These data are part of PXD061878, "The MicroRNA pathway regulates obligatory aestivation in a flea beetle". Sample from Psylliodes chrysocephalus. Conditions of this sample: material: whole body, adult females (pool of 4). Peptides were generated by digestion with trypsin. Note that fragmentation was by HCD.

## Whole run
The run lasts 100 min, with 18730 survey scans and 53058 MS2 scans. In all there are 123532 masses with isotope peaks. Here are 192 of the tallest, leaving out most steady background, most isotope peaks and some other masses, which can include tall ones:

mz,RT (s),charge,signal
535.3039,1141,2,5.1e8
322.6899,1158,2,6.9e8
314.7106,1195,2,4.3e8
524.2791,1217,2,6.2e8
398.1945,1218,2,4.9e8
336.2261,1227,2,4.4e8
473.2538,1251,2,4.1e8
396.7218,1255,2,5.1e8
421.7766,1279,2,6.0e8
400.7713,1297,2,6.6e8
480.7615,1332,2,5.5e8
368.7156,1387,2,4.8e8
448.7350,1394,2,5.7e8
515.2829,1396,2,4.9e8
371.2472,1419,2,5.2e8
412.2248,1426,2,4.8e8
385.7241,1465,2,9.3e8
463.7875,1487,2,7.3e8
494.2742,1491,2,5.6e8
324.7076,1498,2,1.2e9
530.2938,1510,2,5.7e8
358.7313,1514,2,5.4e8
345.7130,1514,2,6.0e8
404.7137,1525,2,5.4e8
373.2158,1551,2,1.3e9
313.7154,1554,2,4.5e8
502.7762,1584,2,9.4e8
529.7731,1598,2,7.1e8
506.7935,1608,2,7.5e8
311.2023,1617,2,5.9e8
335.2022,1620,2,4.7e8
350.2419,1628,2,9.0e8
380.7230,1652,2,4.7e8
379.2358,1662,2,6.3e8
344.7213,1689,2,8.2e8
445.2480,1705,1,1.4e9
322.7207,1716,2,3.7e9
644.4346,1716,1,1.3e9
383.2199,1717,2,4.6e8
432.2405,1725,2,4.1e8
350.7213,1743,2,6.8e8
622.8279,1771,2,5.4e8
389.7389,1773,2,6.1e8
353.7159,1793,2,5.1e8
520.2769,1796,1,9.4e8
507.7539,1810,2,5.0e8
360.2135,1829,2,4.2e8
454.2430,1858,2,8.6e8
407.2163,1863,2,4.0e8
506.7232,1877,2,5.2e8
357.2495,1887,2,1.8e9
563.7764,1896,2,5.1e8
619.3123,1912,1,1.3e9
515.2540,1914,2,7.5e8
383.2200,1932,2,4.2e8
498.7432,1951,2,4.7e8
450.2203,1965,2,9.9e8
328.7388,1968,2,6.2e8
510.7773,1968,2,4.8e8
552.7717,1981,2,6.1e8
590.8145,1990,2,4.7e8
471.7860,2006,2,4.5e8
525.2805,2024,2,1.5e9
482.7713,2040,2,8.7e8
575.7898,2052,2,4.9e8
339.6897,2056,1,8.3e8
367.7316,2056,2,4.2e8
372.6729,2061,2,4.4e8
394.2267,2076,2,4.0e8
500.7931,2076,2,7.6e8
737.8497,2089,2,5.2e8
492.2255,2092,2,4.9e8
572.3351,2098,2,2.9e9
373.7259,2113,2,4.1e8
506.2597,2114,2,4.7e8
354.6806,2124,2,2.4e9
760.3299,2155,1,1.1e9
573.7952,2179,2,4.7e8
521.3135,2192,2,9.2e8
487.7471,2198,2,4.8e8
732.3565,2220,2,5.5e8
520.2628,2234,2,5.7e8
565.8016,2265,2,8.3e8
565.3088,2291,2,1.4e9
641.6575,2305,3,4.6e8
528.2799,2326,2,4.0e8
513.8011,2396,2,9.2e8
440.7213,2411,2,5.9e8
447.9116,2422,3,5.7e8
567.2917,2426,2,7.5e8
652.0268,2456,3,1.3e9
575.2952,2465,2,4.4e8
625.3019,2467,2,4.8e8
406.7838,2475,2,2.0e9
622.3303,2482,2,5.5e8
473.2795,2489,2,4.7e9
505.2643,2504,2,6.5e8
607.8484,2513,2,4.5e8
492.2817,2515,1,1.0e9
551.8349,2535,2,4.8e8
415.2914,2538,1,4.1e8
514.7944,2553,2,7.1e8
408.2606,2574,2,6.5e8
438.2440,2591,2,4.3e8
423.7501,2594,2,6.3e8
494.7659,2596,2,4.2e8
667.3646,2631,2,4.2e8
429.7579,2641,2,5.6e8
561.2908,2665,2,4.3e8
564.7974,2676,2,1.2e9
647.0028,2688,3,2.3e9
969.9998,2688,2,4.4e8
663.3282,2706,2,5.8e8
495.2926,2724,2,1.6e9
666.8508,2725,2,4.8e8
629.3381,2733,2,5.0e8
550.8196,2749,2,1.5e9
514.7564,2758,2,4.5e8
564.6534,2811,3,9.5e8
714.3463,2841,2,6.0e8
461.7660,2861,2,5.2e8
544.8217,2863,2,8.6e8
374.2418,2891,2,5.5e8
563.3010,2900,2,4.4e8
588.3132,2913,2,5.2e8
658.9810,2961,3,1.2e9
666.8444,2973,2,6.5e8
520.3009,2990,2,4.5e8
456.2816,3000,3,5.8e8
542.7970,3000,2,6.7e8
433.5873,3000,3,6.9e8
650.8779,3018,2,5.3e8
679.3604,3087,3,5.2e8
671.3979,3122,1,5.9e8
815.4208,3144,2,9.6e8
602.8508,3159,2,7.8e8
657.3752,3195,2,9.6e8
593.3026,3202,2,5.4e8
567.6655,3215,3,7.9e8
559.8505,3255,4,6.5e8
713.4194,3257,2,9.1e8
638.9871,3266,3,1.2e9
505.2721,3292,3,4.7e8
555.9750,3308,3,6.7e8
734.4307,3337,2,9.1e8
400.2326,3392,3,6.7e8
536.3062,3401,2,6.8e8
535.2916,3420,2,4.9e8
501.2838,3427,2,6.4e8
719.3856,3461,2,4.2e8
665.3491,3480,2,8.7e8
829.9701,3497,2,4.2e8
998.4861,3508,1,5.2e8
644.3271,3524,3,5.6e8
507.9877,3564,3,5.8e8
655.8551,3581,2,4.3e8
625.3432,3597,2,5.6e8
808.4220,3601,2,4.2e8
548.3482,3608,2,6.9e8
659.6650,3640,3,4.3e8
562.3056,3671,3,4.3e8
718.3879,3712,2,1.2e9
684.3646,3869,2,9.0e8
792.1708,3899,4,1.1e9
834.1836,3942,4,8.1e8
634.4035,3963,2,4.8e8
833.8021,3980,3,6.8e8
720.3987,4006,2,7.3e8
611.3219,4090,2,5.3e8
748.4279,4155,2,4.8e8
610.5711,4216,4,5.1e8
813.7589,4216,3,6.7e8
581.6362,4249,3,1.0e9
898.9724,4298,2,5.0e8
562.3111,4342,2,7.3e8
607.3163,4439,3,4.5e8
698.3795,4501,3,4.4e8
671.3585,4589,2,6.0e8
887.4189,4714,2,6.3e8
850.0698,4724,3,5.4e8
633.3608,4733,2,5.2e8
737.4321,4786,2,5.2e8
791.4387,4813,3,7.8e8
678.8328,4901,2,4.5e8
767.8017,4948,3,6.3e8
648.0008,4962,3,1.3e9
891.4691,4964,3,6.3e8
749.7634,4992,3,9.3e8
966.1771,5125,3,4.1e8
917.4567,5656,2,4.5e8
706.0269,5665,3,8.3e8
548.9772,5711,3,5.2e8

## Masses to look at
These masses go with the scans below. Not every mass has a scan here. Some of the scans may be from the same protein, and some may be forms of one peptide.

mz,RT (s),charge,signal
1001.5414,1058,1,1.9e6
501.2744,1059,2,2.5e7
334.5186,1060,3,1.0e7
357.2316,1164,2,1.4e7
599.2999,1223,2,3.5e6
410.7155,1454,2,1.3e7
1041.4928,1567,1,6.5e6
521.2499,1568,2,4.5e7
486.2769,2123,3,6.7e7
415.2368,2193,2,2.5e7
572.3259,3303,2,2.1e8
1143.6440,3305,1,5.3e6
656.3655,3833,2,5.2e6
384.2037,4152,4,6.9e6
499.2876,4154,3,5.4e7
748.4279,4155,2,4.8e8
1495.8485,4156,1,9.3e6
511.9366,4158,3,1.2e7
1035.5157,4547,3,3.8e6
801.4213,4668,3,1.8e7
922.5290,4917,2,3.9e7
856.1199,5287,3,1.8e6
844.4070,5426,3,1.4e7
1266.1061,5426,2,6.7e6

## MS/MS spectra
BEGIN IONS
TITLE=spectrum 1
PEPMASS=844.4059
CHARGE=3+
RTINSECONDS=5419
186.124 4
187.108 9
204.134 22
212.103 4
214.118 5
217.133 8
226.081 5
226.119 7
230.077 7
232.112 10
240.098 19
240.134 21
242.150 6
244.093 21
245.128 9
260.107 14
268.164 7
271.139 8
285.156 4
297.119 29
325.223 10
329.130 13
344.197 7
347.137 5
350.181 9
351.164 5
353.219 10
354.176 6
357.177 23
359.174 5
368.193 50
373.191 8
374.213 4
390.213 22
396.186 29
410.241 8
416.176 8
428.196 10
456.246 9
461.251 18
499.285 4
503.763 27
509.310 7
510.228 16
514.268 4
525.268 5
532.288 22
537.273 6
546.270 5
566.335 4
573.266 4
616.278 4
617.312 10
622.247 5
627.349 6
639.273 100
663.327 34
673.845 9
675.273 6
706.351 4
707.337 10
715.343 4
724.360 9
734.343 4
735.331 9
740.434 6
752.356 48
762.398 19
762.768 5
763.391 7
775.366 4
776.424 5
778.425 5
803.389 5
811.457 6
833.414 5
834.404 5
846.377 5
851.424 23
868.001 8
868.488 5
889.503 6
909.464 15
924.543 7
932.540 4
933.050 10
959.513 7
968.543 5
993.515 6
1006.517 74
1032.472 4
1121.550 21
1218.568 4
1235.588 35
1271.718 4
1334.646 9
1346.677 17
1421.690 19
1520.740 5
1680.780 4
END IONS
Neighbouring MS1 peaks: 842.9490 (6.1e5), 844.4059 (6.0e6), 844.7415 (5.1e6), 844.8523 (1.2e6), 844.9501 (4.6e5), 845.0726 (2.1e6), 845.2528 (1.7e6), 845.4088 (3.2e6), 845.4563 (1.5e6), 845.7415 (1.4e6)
Ion assignments: 204.134 y2, 390.213 y3, 461.251 y4, 532.288 y5, 663.327 y6, 762.398 y7, 909.464 y8, 1006.517 y9, 503.763 y9^2+, 1121.550 y10, 1235.588 y11, 1334.646 y12, 1421.690 y13, 1680.780 y15, 240.098 b2, 297.119 b3, 396.186 b4, 510.228 b5, 639.273 b6, 752.356 b7, 851.424 b8, 186.124 y2-H2O, 187.108 y2-NH3, 373.191 y3-NH3, 1218.568 y11-NH3, 622.247 b6-NH3, 734.343 b7-H2O, 735.331 b7-NH3, 833.414 b8-H2O, 834.404 b8-NH3, 212.103 a2, 368.193 a4, 724.360 a7, 214.118 internal-VN, 217.133 internal-PF-CO, 226.081 internal-NE-H2O, 230.077 internal-ND, 232.112 internal-VC(cam)-CO, 244.093 internal-NE, 245.128 internal-PF, 260.107 internal-VC(cam), 271.139 internal-GVN, 285.156 internal-QGV, 329.130 internal-C(cam)VS-H2O, 344.197 internal-PFV, 347.137 internal-C(cam)VS, 357.177 internal-NEI, 359.174 internal-VC(cam)V, 416.176 internal-SVND, 456.246 internal-VNEI, 546.270 internal-PFVMA, 617.312 internal-PFVMAA
Candidate: (pyro)-QQGVNEIVC(cam)VSVNDPFVMAAWGK
P(correct): 99%
From: Peroxiredoxin-5 (PSYICH_LOCUS14510, A0A9P0D5G5)

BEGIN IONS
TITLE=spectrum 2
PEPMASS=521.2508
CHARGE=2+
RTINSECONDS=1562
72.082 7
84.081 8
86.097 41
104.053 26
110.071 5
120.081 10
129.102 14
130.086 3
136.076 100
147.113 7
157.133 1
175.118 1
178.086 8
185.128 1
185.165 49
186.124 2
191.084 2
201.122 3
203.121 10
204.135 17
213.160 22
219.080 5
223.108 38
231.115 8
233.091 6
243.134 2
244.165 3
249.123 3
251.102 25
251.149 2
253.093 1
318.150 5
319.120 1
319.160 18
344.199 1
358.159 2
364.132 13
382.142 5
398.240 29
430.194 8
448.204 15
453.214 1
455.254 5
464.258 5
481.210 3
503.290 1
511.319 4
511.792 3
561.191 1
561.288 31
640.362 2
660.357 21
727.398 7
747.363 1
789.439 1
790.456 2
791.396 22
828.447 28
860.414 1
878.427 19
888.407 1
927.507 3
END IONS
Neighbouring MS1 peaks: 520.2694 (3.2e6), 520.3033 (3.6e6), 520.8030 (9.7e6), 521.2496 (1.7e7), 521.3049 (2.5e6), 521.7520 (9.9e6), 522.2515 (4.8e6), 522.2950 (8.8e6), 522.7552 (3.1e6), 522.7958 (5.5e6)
Ion assignments: 147.113 y1, 204.135 y2, 319.160 y3, 448.204 y4, 561.288 y5, 660.357 y6, 791.396 y7, 878.427 y8, 251.102 b2, 382.142 b3, 481.210 b4, 129.102 y1-H2O, 130.086 y1-NH3, 186.124 y2-H2O, 430.194 y4-H2O, 860.414 y8-H2O, 233.091 b2-H2O, 364.132 b3-H2O, 223.108 a2, 453.214 a4, 185.165 internal-VI-CO, 191.084 internal-SM-CO, 203.121 internal-MV-CO, 213.160 internal-VI, 219.080 internal-SM, 231.115 internal-MV, 243.134 internal-IE, 318.150 internal-SMV, 344.199 internal-MVI, 358.159 internal-IED, 72.082 imm. V, 84.081 imm. K-NH3, 86.097 imm. L/I, 104.053 imm. M, 136.076 imm. Y
Candidate: YSMVIEDGK
P(correct): 99%
From: Peroxiredoxin-5 (PSYICH_LOCUS14510, A0A9P0D5G5)

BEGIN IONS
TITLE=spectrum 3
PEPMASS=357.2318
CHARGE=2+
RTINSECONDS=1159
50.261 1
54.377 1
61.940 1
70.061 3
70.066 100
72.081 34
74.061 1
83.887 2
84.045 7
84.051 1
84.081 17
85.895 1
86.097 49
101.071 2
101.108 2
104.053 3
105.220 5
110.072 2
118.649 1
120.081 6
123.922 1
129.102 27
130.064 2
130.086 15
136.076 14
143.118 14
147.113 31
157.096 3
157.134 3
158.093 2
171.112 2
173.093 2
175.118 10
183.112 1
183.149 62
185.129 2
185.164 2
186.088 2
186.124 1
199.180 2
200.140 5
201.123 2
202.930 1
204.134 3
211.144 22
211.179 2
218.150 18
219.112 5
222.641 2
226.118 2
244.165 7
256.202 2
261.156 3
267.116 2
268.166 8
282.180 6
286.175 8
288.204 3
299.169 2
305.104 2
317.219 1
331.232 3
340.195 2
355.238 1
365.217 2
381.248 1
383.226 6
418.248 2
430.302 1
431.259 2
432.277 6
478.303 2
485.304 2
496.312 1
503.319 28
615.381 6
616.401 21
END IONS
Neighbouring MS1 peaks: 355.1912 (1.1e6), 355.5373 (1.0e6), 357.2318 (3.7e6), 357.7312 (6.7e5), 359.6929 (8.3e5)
Ion assignments: 147.113 y1, 218.150 y2, 331.232 y3, 432.277 y4, 503.319 y5, 616.401 y6, 211.144 b2, 282.180 b3, 383.226 b4, 496.312 b5, 129.102 y1-H2O, 130.086 y1-NH3, 200.140 y2-H2O, 201.123 y2-NH3, 485.304 y5-H2O, 365.217 b4-H2O, 478.303 b5-H2O, 183.149 a2, 157.134 internal-LA-CO, 173.093 internal-AT, 185.129 internal-LA, 268.166 internal-LAT-H2O, 286.175 internal-LAT, 70.066 imm. P, 74.061 imm. T, 84.081 imm. K-NH3, 86.097 imm. L/I, 101.108 imm. K
Candidate: PLATLAK
P(correct): 99%
From: Peroxiredoxin-5 (PSYICH_LOCUS14510, A0A9P0D5G5)

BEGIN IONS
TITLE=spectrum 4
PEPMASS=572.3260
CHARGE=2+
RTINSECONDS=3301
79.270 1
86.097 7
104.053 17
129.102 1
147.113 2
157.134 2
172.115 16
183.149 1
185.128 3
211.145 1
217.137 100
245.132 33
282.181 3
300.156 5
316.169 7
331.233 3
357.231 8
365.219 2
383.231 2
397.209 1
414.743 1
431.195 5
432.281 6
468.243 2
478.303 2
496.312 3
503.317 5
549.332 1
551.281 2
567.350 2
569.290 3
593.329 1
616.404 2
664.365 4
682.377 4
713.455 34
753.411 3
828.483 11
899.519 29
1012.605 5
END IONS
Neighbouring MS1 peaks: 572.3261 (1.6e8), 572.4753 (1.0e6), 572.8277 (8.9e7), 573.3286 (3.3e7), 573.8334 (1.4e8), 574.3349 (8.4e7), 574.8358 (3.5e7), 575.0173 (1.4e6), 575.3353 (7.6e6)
Relative to scan 3, this peptide measures about 430.19 Da heavier. Recurring here: that scan's y1, y3, y4, y5 and y6.
Ion assignments: 147.113 y1, 331.233 y3, 432.281 y4, 503.317 y5, 616.404 y6, 713.455 y7, 357.231 y7^2+, 828.483 y8, 414.743 y8^2+, 899.519 y9, 1012.605 y10, 245.132 b2, 316.169 b3, 431.195 b4, 129.102 y1-H2O, 217.137 a2, 157.134 internal-LA-CO, 183.149 internal-PL-CO, 185.128 internal-LA, 211.145 internal-PL, 282.181 internal-PLA, 300.156 internal-LAD, 383.231 internal-PLAT, 397.209 internal-LADP, 496.312 internal-PLATL, 567.350 internal-PLATLA, 86.097 imm. L/I, 104.053 imm. M
Candidate: MLADPLATLAK
P(correct): 99%
From: Peroxiredoxin-5 (PSYICH_LOCUS14510, A0A9P0D5G5)

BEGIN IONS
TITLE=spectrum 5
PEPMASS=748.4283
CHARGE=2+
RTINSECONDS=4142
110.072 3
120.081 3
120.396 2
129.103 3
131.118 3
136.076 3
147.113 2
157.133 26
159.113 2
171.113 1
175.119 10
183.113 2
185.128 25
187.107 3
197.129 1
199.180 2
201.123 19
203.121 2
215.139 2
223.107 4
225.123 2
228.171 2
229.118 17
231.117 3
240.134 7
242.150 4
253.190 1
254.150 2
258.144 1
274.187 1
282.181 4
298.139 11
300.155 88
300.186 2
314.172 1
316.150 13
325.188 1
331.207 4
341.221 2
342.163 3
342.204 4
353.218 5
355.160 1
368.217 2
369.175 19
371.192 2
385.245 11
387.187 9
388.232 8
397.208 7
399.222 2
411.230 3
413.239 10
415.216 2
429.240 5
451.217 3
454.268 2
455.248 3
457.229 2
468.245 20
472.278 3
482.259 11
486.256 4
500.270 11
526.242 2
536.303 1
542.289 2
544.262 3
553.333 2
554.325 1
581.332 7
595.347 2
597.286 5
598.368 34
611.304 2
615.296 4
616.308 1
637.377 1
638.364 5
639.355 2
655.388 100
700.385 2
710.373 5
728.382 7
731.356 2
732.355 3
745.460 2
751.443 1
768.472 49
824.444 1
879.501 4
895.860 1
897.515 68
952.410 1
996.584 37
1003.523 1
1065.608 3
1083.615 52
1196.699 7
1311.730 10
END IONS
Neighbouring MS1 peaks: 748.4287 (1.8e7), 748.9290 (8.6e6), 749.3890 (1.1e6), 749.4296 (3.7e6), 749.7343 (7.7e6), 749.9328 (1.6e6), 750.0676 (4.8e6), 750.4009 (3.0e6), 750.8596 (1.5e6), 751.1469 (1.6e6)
Ion assignments: 175.119 y1, 274.187 y2, 331.207 y3, 388.232 y4, 598.368 y6, 655.388 y7, 768.472 y8, 897.515 y9, 996.584 y10, 1083.615 y11, 1196.699 y12, 1311.730 y13, 185.128 b2, 300.155 b3, 413.239 b4, 500.270 b5, 728.382 b7, 638.364 y7-NH3, 751.443 y8-NH3, 879.501 y9-H2O, 1065.608 y11-H2O, 482.259 b5-H2O, 581.332 b6-H2O, 710.373 b7-H2O, 157.133 a2, 385.245 a4, 472.278 a5, 700.385 a7, 159.113 internal-SV-CO, 171.113 internal-IG, 183.113 internal-LS-H2O, 187.107 internal-SV, 201.123 internal-LS, 229.118 internal-LD, 298.139 internal-DLS-H2O, 316.150 internal-DLS, 325.188 internal-GPLG, 342.204 internal-LDL, 397.208 internal-EIGP, 399.222 internal-VEIG, 415.216 internal-DLSV
Candidate: ALDLSVEIGPLGGVR
P(correct): 99%
From: Peroxiredoxin-5 (PSYICH_LOCUS14510, A0A9P0D5G5)

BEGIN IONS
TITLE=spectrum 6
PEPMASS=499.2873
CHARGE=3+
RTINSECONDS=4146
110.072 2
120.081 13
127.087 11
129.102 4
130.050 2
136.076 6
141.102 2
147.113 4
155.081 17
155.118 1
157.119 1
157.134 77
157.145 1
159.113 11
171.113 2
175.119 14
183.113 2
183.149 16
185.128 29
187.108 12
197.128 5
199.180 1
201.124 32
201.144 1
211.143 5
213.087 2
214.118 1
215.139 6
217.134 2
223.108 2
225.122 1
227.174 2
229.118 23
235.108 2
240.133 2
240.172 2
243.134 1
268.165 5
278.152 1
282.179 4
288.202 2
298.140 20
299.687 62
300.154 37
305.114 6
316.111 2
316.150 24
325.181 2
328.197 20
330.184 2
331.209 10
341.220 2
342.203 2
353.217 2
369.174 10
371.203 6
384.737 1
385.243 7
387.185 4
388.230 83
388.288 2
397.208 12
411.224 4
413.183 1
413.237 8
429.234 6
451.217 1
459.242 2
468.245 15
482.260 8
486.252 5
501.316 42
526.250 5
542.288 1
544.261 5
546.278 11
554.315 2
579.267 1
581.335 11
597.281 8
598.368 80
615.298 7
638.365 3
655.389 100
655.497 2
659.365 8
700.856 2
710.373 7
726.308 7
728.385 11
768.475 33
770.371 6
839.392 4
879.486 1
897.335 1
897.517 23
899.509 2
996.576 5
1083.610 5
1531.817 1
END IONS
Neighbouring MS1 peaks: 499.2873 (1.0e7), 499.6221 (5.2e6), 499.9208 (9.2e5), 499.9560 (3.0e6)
Same neutral mass as scan 5, at another charge and at about the same time. Recurring here: scan 5's y3, y4, y6, y7, y8, y9, y10 and y11.
Ion assignments: 175.119 y1, 331.209 y3, 388.230 y4, 501.316 y5, 598.368 y6, 299.687 y6^2+, 655.389 y7, 328.197 y7^2+, 768.475 y8, 384.737 y8^2+, 897.517 y9, 996.576 y10, 1083.610 y11, 185.128 b2, 300.154 b3, 413.237 b4, 728.385 b7, 371.203 y4-NH3, 638.365 y7-NH3, 482.260 b5-H2O, 581.335 b6-H2O, 710.373 b7-H2O, 157.134 a2, 385.243 a4, 127.087 internal-GP-CO, 155.081 internal-GP, 159.113 internal-SV-CO, 171.113 internal-IG, 183.113 internal-LS-H2O, 183.149 internal-PL-CO, 187.108 internal-SV, 201.124 internal-LS, 211.143 internal-PL, 214.118 internal-GGV, 215.139 internal-EI-CO, 225.122 internal-EI-H2O, 229.118 internal-LD, 243.134 internal-EI, 268.165 internal-IGP, 298.140 internal-DLS-H2O, 316.150 internal-DLS, 342.203 internal-LDL, 397.208 internal-EIGP, 429.234 internal-LDLS
Candidate: ALDLSVEIGPLGGVR
P(correct): 99%
From: Peroxiredoxin-5 (PSYICH_LOCUS14510, A0A9P0D5G5)

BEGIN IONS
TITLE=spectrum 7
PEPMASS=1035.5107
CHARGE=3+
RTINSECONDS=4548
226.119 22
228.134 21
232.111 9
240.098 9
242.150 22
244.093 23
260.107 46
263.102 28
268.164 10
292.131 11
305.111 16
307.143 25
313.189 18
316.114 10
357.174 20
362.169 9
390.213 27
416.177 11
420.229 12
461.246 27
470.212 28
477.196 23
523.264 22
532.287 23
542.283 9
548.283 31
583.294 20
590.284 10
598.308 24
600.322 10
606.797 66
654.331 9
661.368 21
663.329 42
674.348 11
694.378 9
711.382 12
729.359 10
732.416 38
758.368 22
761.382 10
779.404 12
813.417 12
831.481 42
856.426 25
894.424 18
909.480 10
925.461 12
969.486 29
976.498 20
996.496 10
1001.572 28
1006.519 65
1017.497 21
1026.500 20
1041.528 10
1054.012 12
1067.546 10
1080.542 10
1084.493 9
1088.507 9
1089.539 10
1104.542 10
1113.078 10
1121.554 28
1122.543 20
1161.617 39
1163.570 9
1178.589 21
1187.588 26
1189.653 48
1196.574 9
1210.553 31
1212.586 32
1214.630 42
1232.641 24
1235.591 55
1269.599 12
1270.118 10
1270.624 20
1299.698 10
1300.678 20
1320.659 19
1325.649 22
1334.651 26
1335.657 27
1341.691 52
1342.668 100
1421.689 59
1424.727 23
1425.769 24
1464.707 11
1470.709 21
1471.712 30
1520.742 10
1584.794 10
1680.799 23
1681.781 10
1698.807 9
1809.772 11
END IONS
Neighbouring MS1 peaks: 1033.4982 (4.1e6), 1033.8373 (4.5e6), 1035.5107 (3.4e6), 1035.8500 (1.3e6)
Compared with scan 1, the neutral mass is about 573.31 Da heavier. Shared peaks include that scan's y6, y8, y9, y10, y11, y12, y13 and y15. Shifted by that mass: scan 1's b2 to 813.417 (b7 here), b4 to 969.486 (b9 here), b6 to 1212.586 (b11 here), b7 to 1325.649 (b12 here), b8 to 1424.727 (b13 here).
Ion assignments: 390.213 y3, 461.246 y4, 532.287 y5, 663.329 y6, 909.480 y8, 1006.519 y9, 1121.554 y10, 1235.591 y11, 1334.651 y12, 1421.689 y13, 1520.742 y14, 1680.799 y15, 316.114 b3, 813.417 b7, 969.486 b9, 542.283 b10^2+, 1212.586 b11, 606.797 b11^2+, 1325.649 b12, 1424.727 b13, 1584.794 b14, 654.331 b12-H2O^2+, 1089.539 b20-H2O^2+, 1163.570 b21-NH3^2+, 1470.709 b27-H2O^2+, 416.177 internal-SVND, 1335.657 y12 isotope
Candidate: ADELKQQGVNEIVC(cam)VSVNDPFVMAAWGK
P(correct): 99%
From: Peroxiredoxin-5 (PSYICH_LOCUS14510, A0A9P0D5G5)

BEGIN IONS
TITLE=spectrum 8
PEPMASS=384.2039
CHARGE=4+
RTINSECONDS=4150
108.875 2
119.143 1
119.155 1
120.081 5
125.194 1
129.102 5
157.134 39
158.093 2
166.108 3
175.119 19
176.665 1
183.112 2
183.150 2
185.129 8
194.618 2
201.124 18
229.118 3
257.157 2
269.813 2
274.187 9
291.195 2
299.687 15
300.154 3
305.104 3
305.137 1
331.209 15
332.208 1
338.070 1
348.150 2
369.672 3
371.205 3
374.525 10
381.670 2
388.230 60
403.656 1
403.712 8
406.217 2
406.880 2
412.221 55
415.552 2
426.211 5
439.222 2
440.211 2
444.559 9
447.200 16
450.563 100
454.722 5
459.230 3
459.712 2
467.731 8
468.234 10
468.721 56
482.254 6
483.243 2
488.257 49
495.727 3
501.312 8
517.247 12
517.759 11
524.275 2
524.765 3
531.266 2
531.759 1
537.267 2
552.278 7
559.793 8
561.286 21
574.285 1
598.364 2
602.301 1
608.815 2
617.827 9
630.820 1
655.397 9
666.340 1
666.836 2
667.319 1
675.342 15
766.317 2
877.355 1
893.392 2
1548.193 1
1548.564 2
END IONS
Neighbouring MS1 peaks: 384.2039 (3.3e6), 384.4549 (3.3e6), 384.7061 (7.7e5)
Relative to scan 5, the neutral mass is about 37.94 Da heavier. Shared peaks include that scan's b2, b3, y1, y2, y3, y4 and y6.
Ion assignments: 175.119 y1, 274.187 y2, 331.209 y3, 166.108 y3^2+, 388.230 y4, 194.618 y4^2+, 501.312 y5, 598.364 y6, 299.687 y6^2+, 468.234 y9^2+, 561.286 y11^2+, 617.827 y12^2+, 675.342 y13^2+, 185.129 b2, 300.154 b3, 158.093 y1-NH3, 371.205 y4-NH3, 459.230 y9-H2O^2+, 552.278 y11-H2O^2+, 608.815 y12-H2O^2+, 666.340 y13-H2O^2+, 157.134 a2, 666.836 y13-H2O^2+ isotope
Candidate: ALDLSVEIGPLGGVR with a calcium ion in place of two protons (+37.947 Da); the site is not settled
P(correct): 90%
From: Peroxiredoxin-5 (PSYICH_LOCUS14510, A0A9P0D5G5)

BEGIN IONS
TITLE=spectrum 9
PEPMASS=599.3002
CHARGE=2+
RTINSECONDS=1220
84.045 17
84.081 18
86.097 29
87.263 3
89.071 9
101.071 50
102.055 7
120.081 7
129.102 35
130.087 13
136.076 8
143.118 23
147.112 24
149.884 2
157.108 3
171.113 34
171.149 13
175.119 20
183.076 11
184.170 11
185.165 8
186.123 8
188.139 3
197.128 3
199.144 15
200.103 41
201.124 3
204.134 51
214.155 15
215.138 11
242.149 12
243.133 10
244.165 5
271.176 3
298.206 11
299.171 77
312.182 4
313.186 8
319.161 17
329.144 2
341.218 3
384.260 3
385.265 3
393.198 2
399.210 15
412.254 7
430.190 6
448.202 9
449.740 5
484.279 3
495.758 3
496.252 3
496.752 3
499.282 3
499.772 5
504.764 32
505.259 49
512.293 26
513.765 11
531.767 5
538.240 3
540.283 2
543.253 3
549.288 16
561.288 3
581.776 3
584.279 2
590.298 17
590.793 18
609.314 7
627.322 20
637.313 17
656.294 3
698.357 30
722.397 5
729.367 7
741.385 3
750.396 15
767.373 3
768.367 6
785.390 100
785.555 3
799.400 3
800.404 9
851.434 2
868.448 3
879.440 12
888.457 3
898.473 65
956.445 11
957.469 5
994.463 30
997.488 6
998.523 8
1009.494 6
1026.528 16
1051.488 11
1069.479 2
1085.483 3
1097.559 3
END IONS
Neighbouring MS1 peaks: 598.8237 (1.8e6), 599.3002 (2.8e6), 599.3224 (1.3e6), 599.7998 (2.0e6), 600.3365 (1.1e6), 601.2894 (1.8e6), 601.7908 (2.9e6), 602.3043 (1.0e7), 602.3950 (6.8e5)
Against scan 2, the neutral mass is about 156.10 Da heavier. The peaks in common include that scan's y1, y2, y3, y4 and y5. Moved by the same mass: scan 2's b3 to 538.240 (b4 here), b4 to 637.313 (b5 here).
Ion assignments: 147.112 y1, 204.134 y2, 319.161 y3, 448.202 y4, 561.288 y5, 538.240 b4, 637.313 b5, 750.396 b6, 879.440 b7, 994.463 b8, 1051.488 b9, 129.102 y1-H2O, 130.087 y1-NH3, 186.123 y2-H2O, 430.190 y4-H2O, 609.314 a5, 722.397 a6, 590.298 precursor-H2O^2+, 590.793 precursor-NH3^2+, 84.045 imm. E-H2O, 84.081 imm. K-NH3, 86.097 imm. L/I, 102.055 imm. E, 136.076 imm. Y
Candidate: RYSMVIEDGK
P(correct): 99%
From: Peroxiredoxin-5 (PSYICH_LOCUS14510, A0A9P0D5G5)
Apparently also in the isolation window: VAQLSADLSHR [z=2] - 171.113 b2, 175.119 y1, 299.171 b3, 399.210 y3, 412.254 b4, 512.293 y4, 627.322 y5, 698.357 y6, 785.390 y7, 898.473 y8, 1026.528 y9

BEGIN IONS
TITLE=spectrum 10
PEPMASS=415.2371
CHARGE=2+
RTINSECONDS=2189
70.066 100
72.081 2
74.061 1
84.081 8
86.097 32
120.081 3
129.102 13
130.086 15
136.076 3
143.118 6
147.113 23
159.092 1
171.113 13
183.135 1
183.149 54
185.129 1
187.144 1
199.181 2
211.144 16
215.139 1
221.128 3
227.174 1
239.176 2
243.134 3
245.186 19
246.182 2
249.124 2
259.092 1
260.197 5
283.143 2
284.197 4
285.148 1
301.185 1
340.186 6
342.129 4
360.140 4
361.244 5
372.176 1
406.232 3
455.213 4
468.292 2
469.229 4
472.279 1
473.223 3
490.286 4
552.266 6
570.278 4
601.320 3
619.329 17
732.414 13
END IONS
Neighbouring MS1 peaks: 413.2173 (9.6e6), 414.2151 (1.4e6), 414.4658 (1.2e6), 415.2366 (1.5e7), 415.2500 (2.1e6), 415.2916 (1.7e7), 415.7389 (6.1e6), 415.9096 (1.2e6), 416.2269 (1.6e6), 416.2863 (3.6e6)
Ion assignments: -
Candidate: no reliable match

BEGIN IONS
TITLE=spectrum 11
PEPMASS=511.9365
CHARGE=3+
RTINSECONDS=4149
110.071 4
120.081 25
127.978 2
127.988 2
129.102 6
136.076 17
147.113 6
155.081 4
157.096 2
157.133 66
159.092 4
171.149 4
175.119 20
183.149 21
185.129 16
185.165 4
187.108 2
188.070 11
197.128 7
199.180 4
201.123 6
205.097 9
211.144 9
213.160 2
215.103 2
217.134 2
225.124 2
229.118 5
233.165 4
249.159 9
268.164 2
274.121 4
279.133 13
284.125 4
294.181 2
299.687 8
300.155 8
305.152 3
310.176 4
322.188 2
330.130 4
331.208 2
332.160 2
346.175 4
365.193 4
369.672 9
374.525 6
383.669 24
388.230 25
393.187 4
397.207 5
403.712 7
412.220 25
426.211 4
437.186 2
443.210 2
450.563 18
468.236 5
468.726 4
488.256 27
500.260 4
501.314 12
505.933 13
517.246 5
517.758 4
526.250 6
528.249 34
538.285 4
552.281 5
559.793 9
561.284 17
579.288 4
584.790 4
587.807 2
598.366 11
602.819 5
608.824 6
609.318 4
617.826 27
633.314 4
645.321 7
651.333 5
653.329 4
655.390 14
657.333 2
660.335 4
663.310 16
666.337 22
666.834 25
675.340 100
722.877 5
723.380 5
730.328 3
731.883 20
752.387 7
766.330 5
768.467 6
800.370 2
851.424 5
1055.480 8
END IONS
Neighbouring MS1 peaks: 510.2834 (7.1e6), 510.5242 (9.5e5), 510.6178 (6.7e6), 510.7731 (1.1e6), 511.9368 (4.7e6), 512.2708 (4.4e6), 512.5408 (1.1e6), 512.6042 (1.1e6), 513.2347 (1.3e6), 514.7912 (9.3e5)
The same neutral mass as scan 8, in a different charge state and at about the same time. Shared peaks include scan 8's y4, y5, y6, y6^2+, y9^2+, y11^2+, y12^2+ and y13^2+.
Ion assignments: 175.119 y1, 331.208 y3, 388.230 y4, 501.314 y5, 598.366 y6, 299.687 y6^2+, 655.390 y7, 768.467 y8, 468.236 y9^2+, 561.284 y11^2+, 617.826 y12^2+, 412.220 y12^3+, 675.340 y13^2+, 450.563 y13^3+, 731.883 y14^2+, 488.256 y14^3+, 185.129 b2, 300.155 b3, 766.330 b7, 552.281 y11-H2O^2+, 608.824 y12-H2O^2+, 609.318 y12-NH3^2+, 666.337 y13-H2O^2+, 722.877 y14-H2O^2+, 157.133 a2, 505.933 precursor-H2O^3+, 129.102 internal-GV-CO, 155.081 internal-GP, 157.096 internal-GV, 183.149 internal-PL-CO, 187.108 internal-SV, 201.123 internal-LS, 211.144 internal-PL, 229.118 internal-LD, 268.164 internal-IGP, 666.834 y13-H2O^2+ isotope, 723.380 y14-H2O^2+ isotope
Candidate: ALDLSVEIGPLGGVR plus a calcium ion in place of two protons (+37.947 Da), site not determined
P(correct): 90%
From: Peroxiredoxin-5 (PSYICH_LOCUS14510, A0A9P0D5G5)

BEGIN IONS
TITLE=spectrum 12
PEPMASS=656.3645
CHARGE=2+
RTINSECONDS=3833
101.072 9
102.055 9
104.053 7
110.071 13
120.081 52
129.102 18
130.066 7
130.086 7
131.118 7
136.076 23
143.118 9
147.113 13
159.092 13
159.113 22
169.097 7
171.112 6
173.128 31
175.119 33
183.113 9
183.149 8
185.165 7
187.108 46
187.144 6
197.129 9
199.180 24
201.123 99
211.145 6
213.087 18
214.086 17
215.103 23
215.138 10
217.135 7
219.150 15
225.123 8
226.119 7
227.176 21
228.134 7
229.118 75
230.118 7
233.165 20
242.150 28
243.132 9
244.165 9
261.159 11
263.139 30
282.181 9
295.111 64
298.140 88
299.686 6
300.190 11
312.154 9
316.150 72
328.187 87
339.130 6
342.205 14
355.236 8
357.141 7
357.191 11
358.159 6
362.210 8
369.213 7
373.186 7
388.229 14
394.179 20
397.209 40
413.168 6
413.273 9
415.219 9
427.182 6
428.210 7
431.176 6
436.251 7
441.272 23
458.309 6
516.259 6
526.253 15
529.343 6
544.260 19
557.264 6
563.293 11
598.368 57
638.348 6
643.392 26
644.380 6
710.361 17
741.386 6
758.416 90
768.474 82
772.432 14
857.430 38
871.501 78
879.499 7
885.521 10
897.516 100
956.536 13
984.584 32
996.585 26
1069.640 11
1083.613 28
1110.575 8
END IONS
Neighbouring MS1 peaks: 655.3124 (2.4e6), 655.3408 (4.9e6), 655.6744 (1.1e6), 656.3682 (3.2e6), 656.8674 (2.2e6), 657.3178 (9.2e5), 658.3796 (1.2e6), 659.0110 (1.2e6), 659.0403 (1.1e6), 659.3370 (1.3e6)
Compared with scan 6, the neutral mass is about 184.13 Da lighter. Recurring here: scan 6's y1, y4, y6, y6^2+, y8, y9, y10 and y11. Shifted by that mass: scan 6's b4 to 229.118 (b2 here), b7 to 544.260 (b5 here).
Ion assignments: 175.119 y1, 388.229 y4, 598.368 y6, 299.686 y6^2+, 768.474 y8, 897.516 y9, 996.585 y10, 1083.613 y11, 229.118 b2, 316.150 b3, 415.219 b4, 544.260 b5, 879.499 y9-H2O, 298.140 b3-H2O, 397.209 b4-H2O, 526.253 b5-H2O, 201.123 a2, 228.134 internal-LGG, 282.181 internal-LSV-H2O, 300.190 internal-LSV, 342.205 internal-VEI, 102.055 imm. E
Candidate: DLSVEIGPLGGVR
P(correct): 99%
From: Peroxiredoxin-5 (PSYICH_LOCUS14510, A0A9P0D5G5)

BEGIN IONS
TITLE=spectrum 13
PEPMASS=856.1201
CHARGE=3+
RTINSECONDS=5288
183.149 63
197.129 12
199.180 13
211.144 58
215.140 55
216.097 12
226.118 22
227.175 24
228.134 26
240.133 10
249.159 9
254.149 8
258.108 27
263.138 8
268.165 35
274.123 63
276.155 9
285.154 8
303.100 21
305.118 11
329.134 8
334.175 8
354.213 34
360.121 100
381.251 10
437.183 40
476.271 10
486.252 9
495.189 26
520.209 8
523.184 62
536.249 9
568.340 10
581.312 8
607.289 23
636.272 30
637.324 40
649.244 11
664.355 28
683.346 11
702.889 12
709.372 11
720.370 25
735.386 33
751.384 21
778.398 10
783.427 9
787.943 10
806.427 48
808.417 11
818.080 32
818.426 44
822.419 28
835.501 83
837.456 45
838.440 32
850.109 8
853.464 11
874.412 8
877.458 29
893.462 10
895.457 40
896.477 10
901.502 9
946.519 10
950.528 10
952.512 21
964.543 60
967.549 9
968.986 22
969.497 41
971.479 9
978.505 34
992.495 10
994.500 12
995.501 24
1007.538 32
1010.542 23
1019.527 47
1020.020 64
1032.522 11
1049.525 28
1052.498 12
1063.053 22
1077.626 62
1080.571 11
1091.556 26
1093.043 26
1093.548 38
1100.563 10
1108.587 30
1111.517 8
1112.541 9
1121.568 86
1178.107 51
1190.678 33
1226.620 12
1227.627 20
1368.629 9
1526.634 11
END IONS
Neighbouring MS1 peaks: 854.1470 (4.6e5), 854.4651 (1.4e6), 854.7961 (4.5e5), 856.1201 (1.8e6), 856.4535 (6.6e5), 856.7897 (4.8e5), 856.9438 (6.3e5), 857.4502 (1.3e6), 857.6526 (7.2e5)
Ion assignments: 837.456 y7, 950.528 y8, 1121.568 y19^2+, 1178.107 y20^2+, 1226.620 y21^2+, 211.144 b2, 1100.563 b9, 1112.541 y19-H2O^2+, 183.149 a2, 850.109 precursor-NH3^3+
Candidate: LPIQELFMQNNSLSILPDAFFK with an M+1 precursor
P(correct): 25%
Other contenders: none of these (75%)
From: PPM-type phosphatase domain-containing protein (PSYICH_LOCUS8669, A0A9P0CYZ3), if the peptide is right

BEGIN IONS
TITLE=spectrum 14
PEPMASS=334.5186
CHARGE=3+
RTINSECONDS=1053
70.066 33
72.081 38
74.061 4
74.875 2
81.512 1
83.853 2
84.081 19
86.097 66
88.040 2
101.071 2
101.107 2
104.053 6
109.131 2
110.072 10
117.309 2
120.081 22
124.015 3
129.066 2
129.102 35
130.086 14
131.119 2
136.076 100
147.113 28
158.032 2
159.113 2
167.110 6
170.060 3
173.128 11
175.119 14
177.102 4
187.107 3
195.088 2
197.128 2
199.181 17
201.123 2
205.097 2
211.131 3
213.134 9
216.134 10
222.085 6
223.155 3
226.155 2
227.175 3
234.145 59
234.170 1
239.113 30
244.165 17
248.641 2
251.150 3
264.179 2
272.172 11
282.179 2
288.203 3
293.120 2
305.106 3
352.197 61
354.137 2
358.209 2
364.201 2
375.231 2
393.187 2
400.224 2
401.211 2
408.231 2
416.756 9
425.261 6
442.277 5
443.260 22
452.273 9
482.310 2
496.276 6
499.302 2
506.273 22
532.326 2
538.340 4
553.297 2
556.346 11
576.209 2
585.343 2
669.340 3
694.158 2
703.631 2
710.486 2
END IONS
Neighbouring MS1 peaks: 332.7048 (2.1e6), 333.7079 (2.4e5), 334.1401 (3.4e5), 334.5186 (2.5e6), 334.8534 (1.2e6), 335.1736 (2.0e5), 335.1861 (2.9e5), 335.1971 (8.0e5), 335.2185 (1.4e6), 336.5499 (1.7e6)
Ion assignments: 147.113 y1, 74.061 y1^2+, 234.145 y2, 167.110 y3^2+, 496.276 y4, 248.641 y4^2+, 553.297 y5, 239.113 b2, 352.197 b3, 506.273 b5, 669.340 b6, 129.102 y1-H2O, 130.086 y1-NH3, 216.134 y2-H2O, 159.113 internal-VS-CO, 187.107 internal-VS, 223.155 internal-HL-CO, 251.150 internal-HL, 70.066 imm. P, 72.081 imm. V, 84.081 imm. K-NH3, 86.097 imm. L/I, 101.107 imm. K, 110.072 imm. H, 136.076 imm. Y
Candidate: THLPGYVSK
P(correct): 99%
From: Peroxiredoxin-5 (PSYICH_LOCUS14510, A0A9P0D5G5)

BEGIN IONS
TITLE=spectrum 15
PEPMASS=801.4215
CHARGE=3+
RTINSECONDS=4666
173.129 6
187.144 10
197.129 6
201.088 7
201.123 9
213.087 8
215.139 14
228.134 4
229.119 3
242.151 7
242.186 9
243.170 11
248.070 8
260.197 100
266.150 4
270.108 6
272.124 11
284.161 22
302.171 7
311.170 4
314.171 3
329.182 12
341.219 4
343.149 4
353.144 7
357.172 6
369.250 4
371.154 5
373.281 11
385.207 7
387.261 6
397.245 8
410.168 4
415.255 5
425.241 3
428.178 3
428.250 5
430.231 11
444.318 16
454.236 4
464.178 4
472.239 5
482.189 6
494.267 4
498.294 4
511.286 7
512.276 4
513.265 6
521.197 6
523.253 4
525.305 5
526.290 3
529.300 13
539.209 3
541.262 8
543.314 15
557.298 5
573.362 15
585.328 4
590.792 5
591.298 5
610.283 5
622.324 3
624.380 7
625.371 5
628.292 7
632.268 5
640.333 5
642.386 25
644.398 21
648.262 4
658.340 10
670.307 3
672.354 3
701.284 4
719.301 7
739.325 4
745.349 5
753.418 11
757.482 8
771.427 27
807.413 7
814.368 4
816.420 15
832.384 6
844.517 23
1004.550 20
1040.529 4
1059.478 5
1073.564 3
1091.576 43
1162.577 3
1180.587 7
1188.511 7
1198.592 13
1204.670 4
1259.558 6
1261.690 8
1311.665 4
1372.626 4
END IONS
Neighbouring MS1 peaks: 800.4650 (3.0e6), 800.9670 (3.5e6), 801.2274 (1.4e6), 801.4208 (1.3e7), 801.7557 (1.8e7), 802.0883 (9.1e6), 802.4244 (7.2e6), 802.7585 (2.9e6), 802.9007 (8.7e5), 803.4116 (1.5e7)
Ion assignments: 260.197 y2, 373.281 y3, 187.144 y3^2+, 444.318 y4, 573.362 y5, 644.398 y6, 757.482 y7, 844.517 y8, 1004.550 y9, 1091.576 y10, 1204.670 y11, 1261.690 y12, 816.420 y16^2+, 215.139 b2, 302.171 b3, 415.255 b4, 543.314 b5, 642.386 b6, 771.427 b7, 1040.529 b10, 1198.592 b12, 242.186 y2-H2O, 243.170 y2-NH3, 494.267 y9-NH3^2+, 1073.564 y10-H2O, 807.413 y16-H2O^2+, 197.129 b2-H2O, 284.161 b3-H2O, 397.245 b4-H2O, 525.305 b5-H2O, 526.290 b5-NH3, 753.418 b7-H2O, 1180.587 b12-H2O, 387.261 a4, 173.129 internal-SL-CO, 201.088 internal-AE, 201.123 internal-SL, 213.087 internal-PD, 228.134 internal-QV, 229.119 internal-VE, 242.151 internal-LQ, 248.070 internal-SC(cam), 270.108 internal-PDG, 272.124 internal-AEA, 311.170 internal-SLQ-H2O, 314.171 internal-LAE, 329.182 internal-SLQ, 341.219 internal-LQV, 371.154 internal-PDGT, 385.207 internal-LAEA, 428.178 internal-PDGTG, 428.250 internal-SLQV, 430.231 internal-TSLQ, 541.262 internal-PDGTGL
Candidate: ITSLQVEPDGTGLSC(cam)SLAEAIKL
P(correct): 99%
From: Peroxiredoxin-5 (PSYICH_LOCUS14510, A0A9P0D5G5)

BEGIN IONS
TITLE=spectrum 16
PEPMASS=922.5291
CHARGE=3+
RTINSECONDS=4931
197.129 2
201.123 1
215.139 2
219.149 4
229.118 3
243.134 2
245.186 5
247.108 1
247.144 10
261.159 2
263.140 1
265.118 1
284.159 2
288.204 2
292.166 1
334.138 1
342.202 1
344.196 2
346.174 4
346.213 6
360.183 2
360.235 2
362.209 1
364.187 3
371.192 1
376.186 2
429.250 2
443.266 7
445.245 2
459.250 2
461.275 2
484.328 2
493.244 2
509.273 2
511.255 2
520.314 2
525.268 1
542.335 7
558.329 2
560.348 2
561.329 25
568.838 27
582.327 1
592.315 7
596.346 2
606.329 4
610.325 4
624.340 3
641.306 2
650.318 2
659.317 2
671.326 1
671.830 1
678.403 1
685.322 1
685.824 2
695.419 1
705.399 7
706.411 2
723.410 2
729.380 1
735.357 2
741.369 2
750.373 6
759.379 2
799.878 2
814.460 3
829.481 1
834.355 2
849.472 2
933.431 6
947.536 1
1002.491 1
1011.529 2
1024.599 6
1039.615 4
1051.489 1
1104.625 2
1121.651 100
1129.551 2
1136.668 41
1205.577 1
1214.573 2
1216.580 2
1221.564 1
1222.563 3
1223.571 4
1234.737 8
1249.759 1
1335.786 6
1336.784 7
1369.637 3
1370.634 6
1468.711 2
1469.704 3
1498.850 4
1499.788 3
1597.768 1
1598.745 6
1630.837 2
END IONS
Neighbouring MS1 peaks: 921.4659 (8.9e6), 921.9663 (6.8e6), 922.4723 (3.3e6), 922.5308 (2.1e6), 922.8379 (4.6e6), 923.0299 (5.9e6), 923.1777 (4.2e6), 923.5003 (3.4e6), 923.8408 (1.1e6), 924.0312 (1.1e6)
Ion assignments: -
Candidate: unidentified
Some peaks fit a peptide that may have been co-isolated: FGEEADGKVPVSTISIPPLGEILELR [z=3] - 288.204 y2, 334.138 b3, 829.481 y7, 933.431 b9, 1039.615 y9, 1129.551 b11, 1136.668 y10, 1216.580 b12, 1249.759 y11, 1336.784 y12, 1630.837 b16

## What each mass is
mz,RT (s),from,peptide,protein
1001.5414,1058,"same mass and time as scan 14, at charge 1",THLPGYVSK,Peroxiredoxin-5 (A0A9P0D5G5)
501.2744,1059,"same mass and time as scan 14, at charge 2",THLPGYVSK,Peroxiredoxin-5 (A0A9P0D5G5)
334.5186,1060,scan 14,THLPGYVSK,Peroxiredoxin-5 (A0A9P0D5G5)
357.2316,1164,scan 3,PLATLAK,Peroxiredoxin-5 (A0A9P0D5G5)
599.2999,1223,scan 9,RYSMVIEDGK,Peroxiredoxin-5 (A0A9P0D5G5)
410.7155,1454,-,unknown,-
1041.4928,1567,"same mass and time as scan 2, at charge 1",YSMVIEDGK,Peroxiredoxin-5 (A0A9P0D5G5)
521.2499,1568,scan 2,YSMVIEDGK,Peroxiredoxin-5 (A0A9P0D5G5)
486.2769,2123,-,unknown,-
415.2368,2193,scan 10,unknown,-
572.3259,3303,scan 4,MLADPLATLAK,Peroxiredoxin-5 (A0A9P0D5G5)
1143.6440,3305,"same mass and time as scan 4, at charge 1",MLADPLATLAK,Peroxiredoxin-5 (A0A9P0D5G5)
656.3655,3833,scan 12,DLSVEIGPLGGVR,Peroxiredoxin-5 (A0A9P0D5G5)
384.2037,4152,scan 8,ALDLSVEIGPLGGVR + a calcium ion in place of two protons (+37.947 Da) (site open),Peroxiredoxin-5 (A0A9P0D5G5)
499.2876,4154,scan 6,ALDLSVEIGPLGGVR,Peroxiredoxin-5 (A0A9P0D5G5)
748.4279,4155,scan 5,ALDLSVEIGPLGGVR,Peroxiredoxin-5 (A0A9P0D5G5)
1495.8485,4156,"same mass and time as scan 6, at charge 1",ALDLSVEIGPLGGVR,Peroxiredoxin-5 (A0A9P0D5G5)
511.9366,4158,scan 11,ALDLSVEIGPLGGVR with a calcium ion in place of two protons (+37.947 Da) (unlocalised),Peroxiredoxin-5 (A0A9P0D5G5)
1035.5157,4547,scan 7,ADELKQQGVNEIVC(cam)VSVNDPFVMAAWGK,Peroxiredoxin-5 (A0A9P0D5G5)
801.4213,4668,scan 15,ITSLQVEPDGTGLSC(cam)SLAEAIKL,Peroxiredoxin-5 (A0A9P0D5G5)
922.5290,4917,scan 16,unknown,-
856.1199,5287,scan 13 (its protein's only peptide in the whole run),LPIQELFMQNNSLSILPDAFFK with an M+1 precursor (only a guess),"PPM-type phosphatase domain-containing protein (A0A9P0CYZ3), if the peptide is right (rests on one peptide)"
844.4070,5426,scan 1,(pyro)-QQGVNEIVC(cam)VSVNDPFVMAAWGK,Peroxiredoxin-5 (A0A9P0D5G5)
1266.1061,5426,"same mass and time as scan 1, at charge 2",(pyro)-QQGVNEIVC(cam)VSVNDPFVMAAWGK,Peroxiredoxin-5 (A0A9P0D5G5)

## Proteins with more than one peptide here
- Scans 1, 2, 3, 4, 5, 6, 7, 8, 9, 11, 12, 14 and 15: 10 peptides of Peroxiredoxin-5 (PSYICH_LOCUS14510, A0A9P0D5G5). These scans cover residues 81-117, 127-152 and 155-187 of its 187 residues.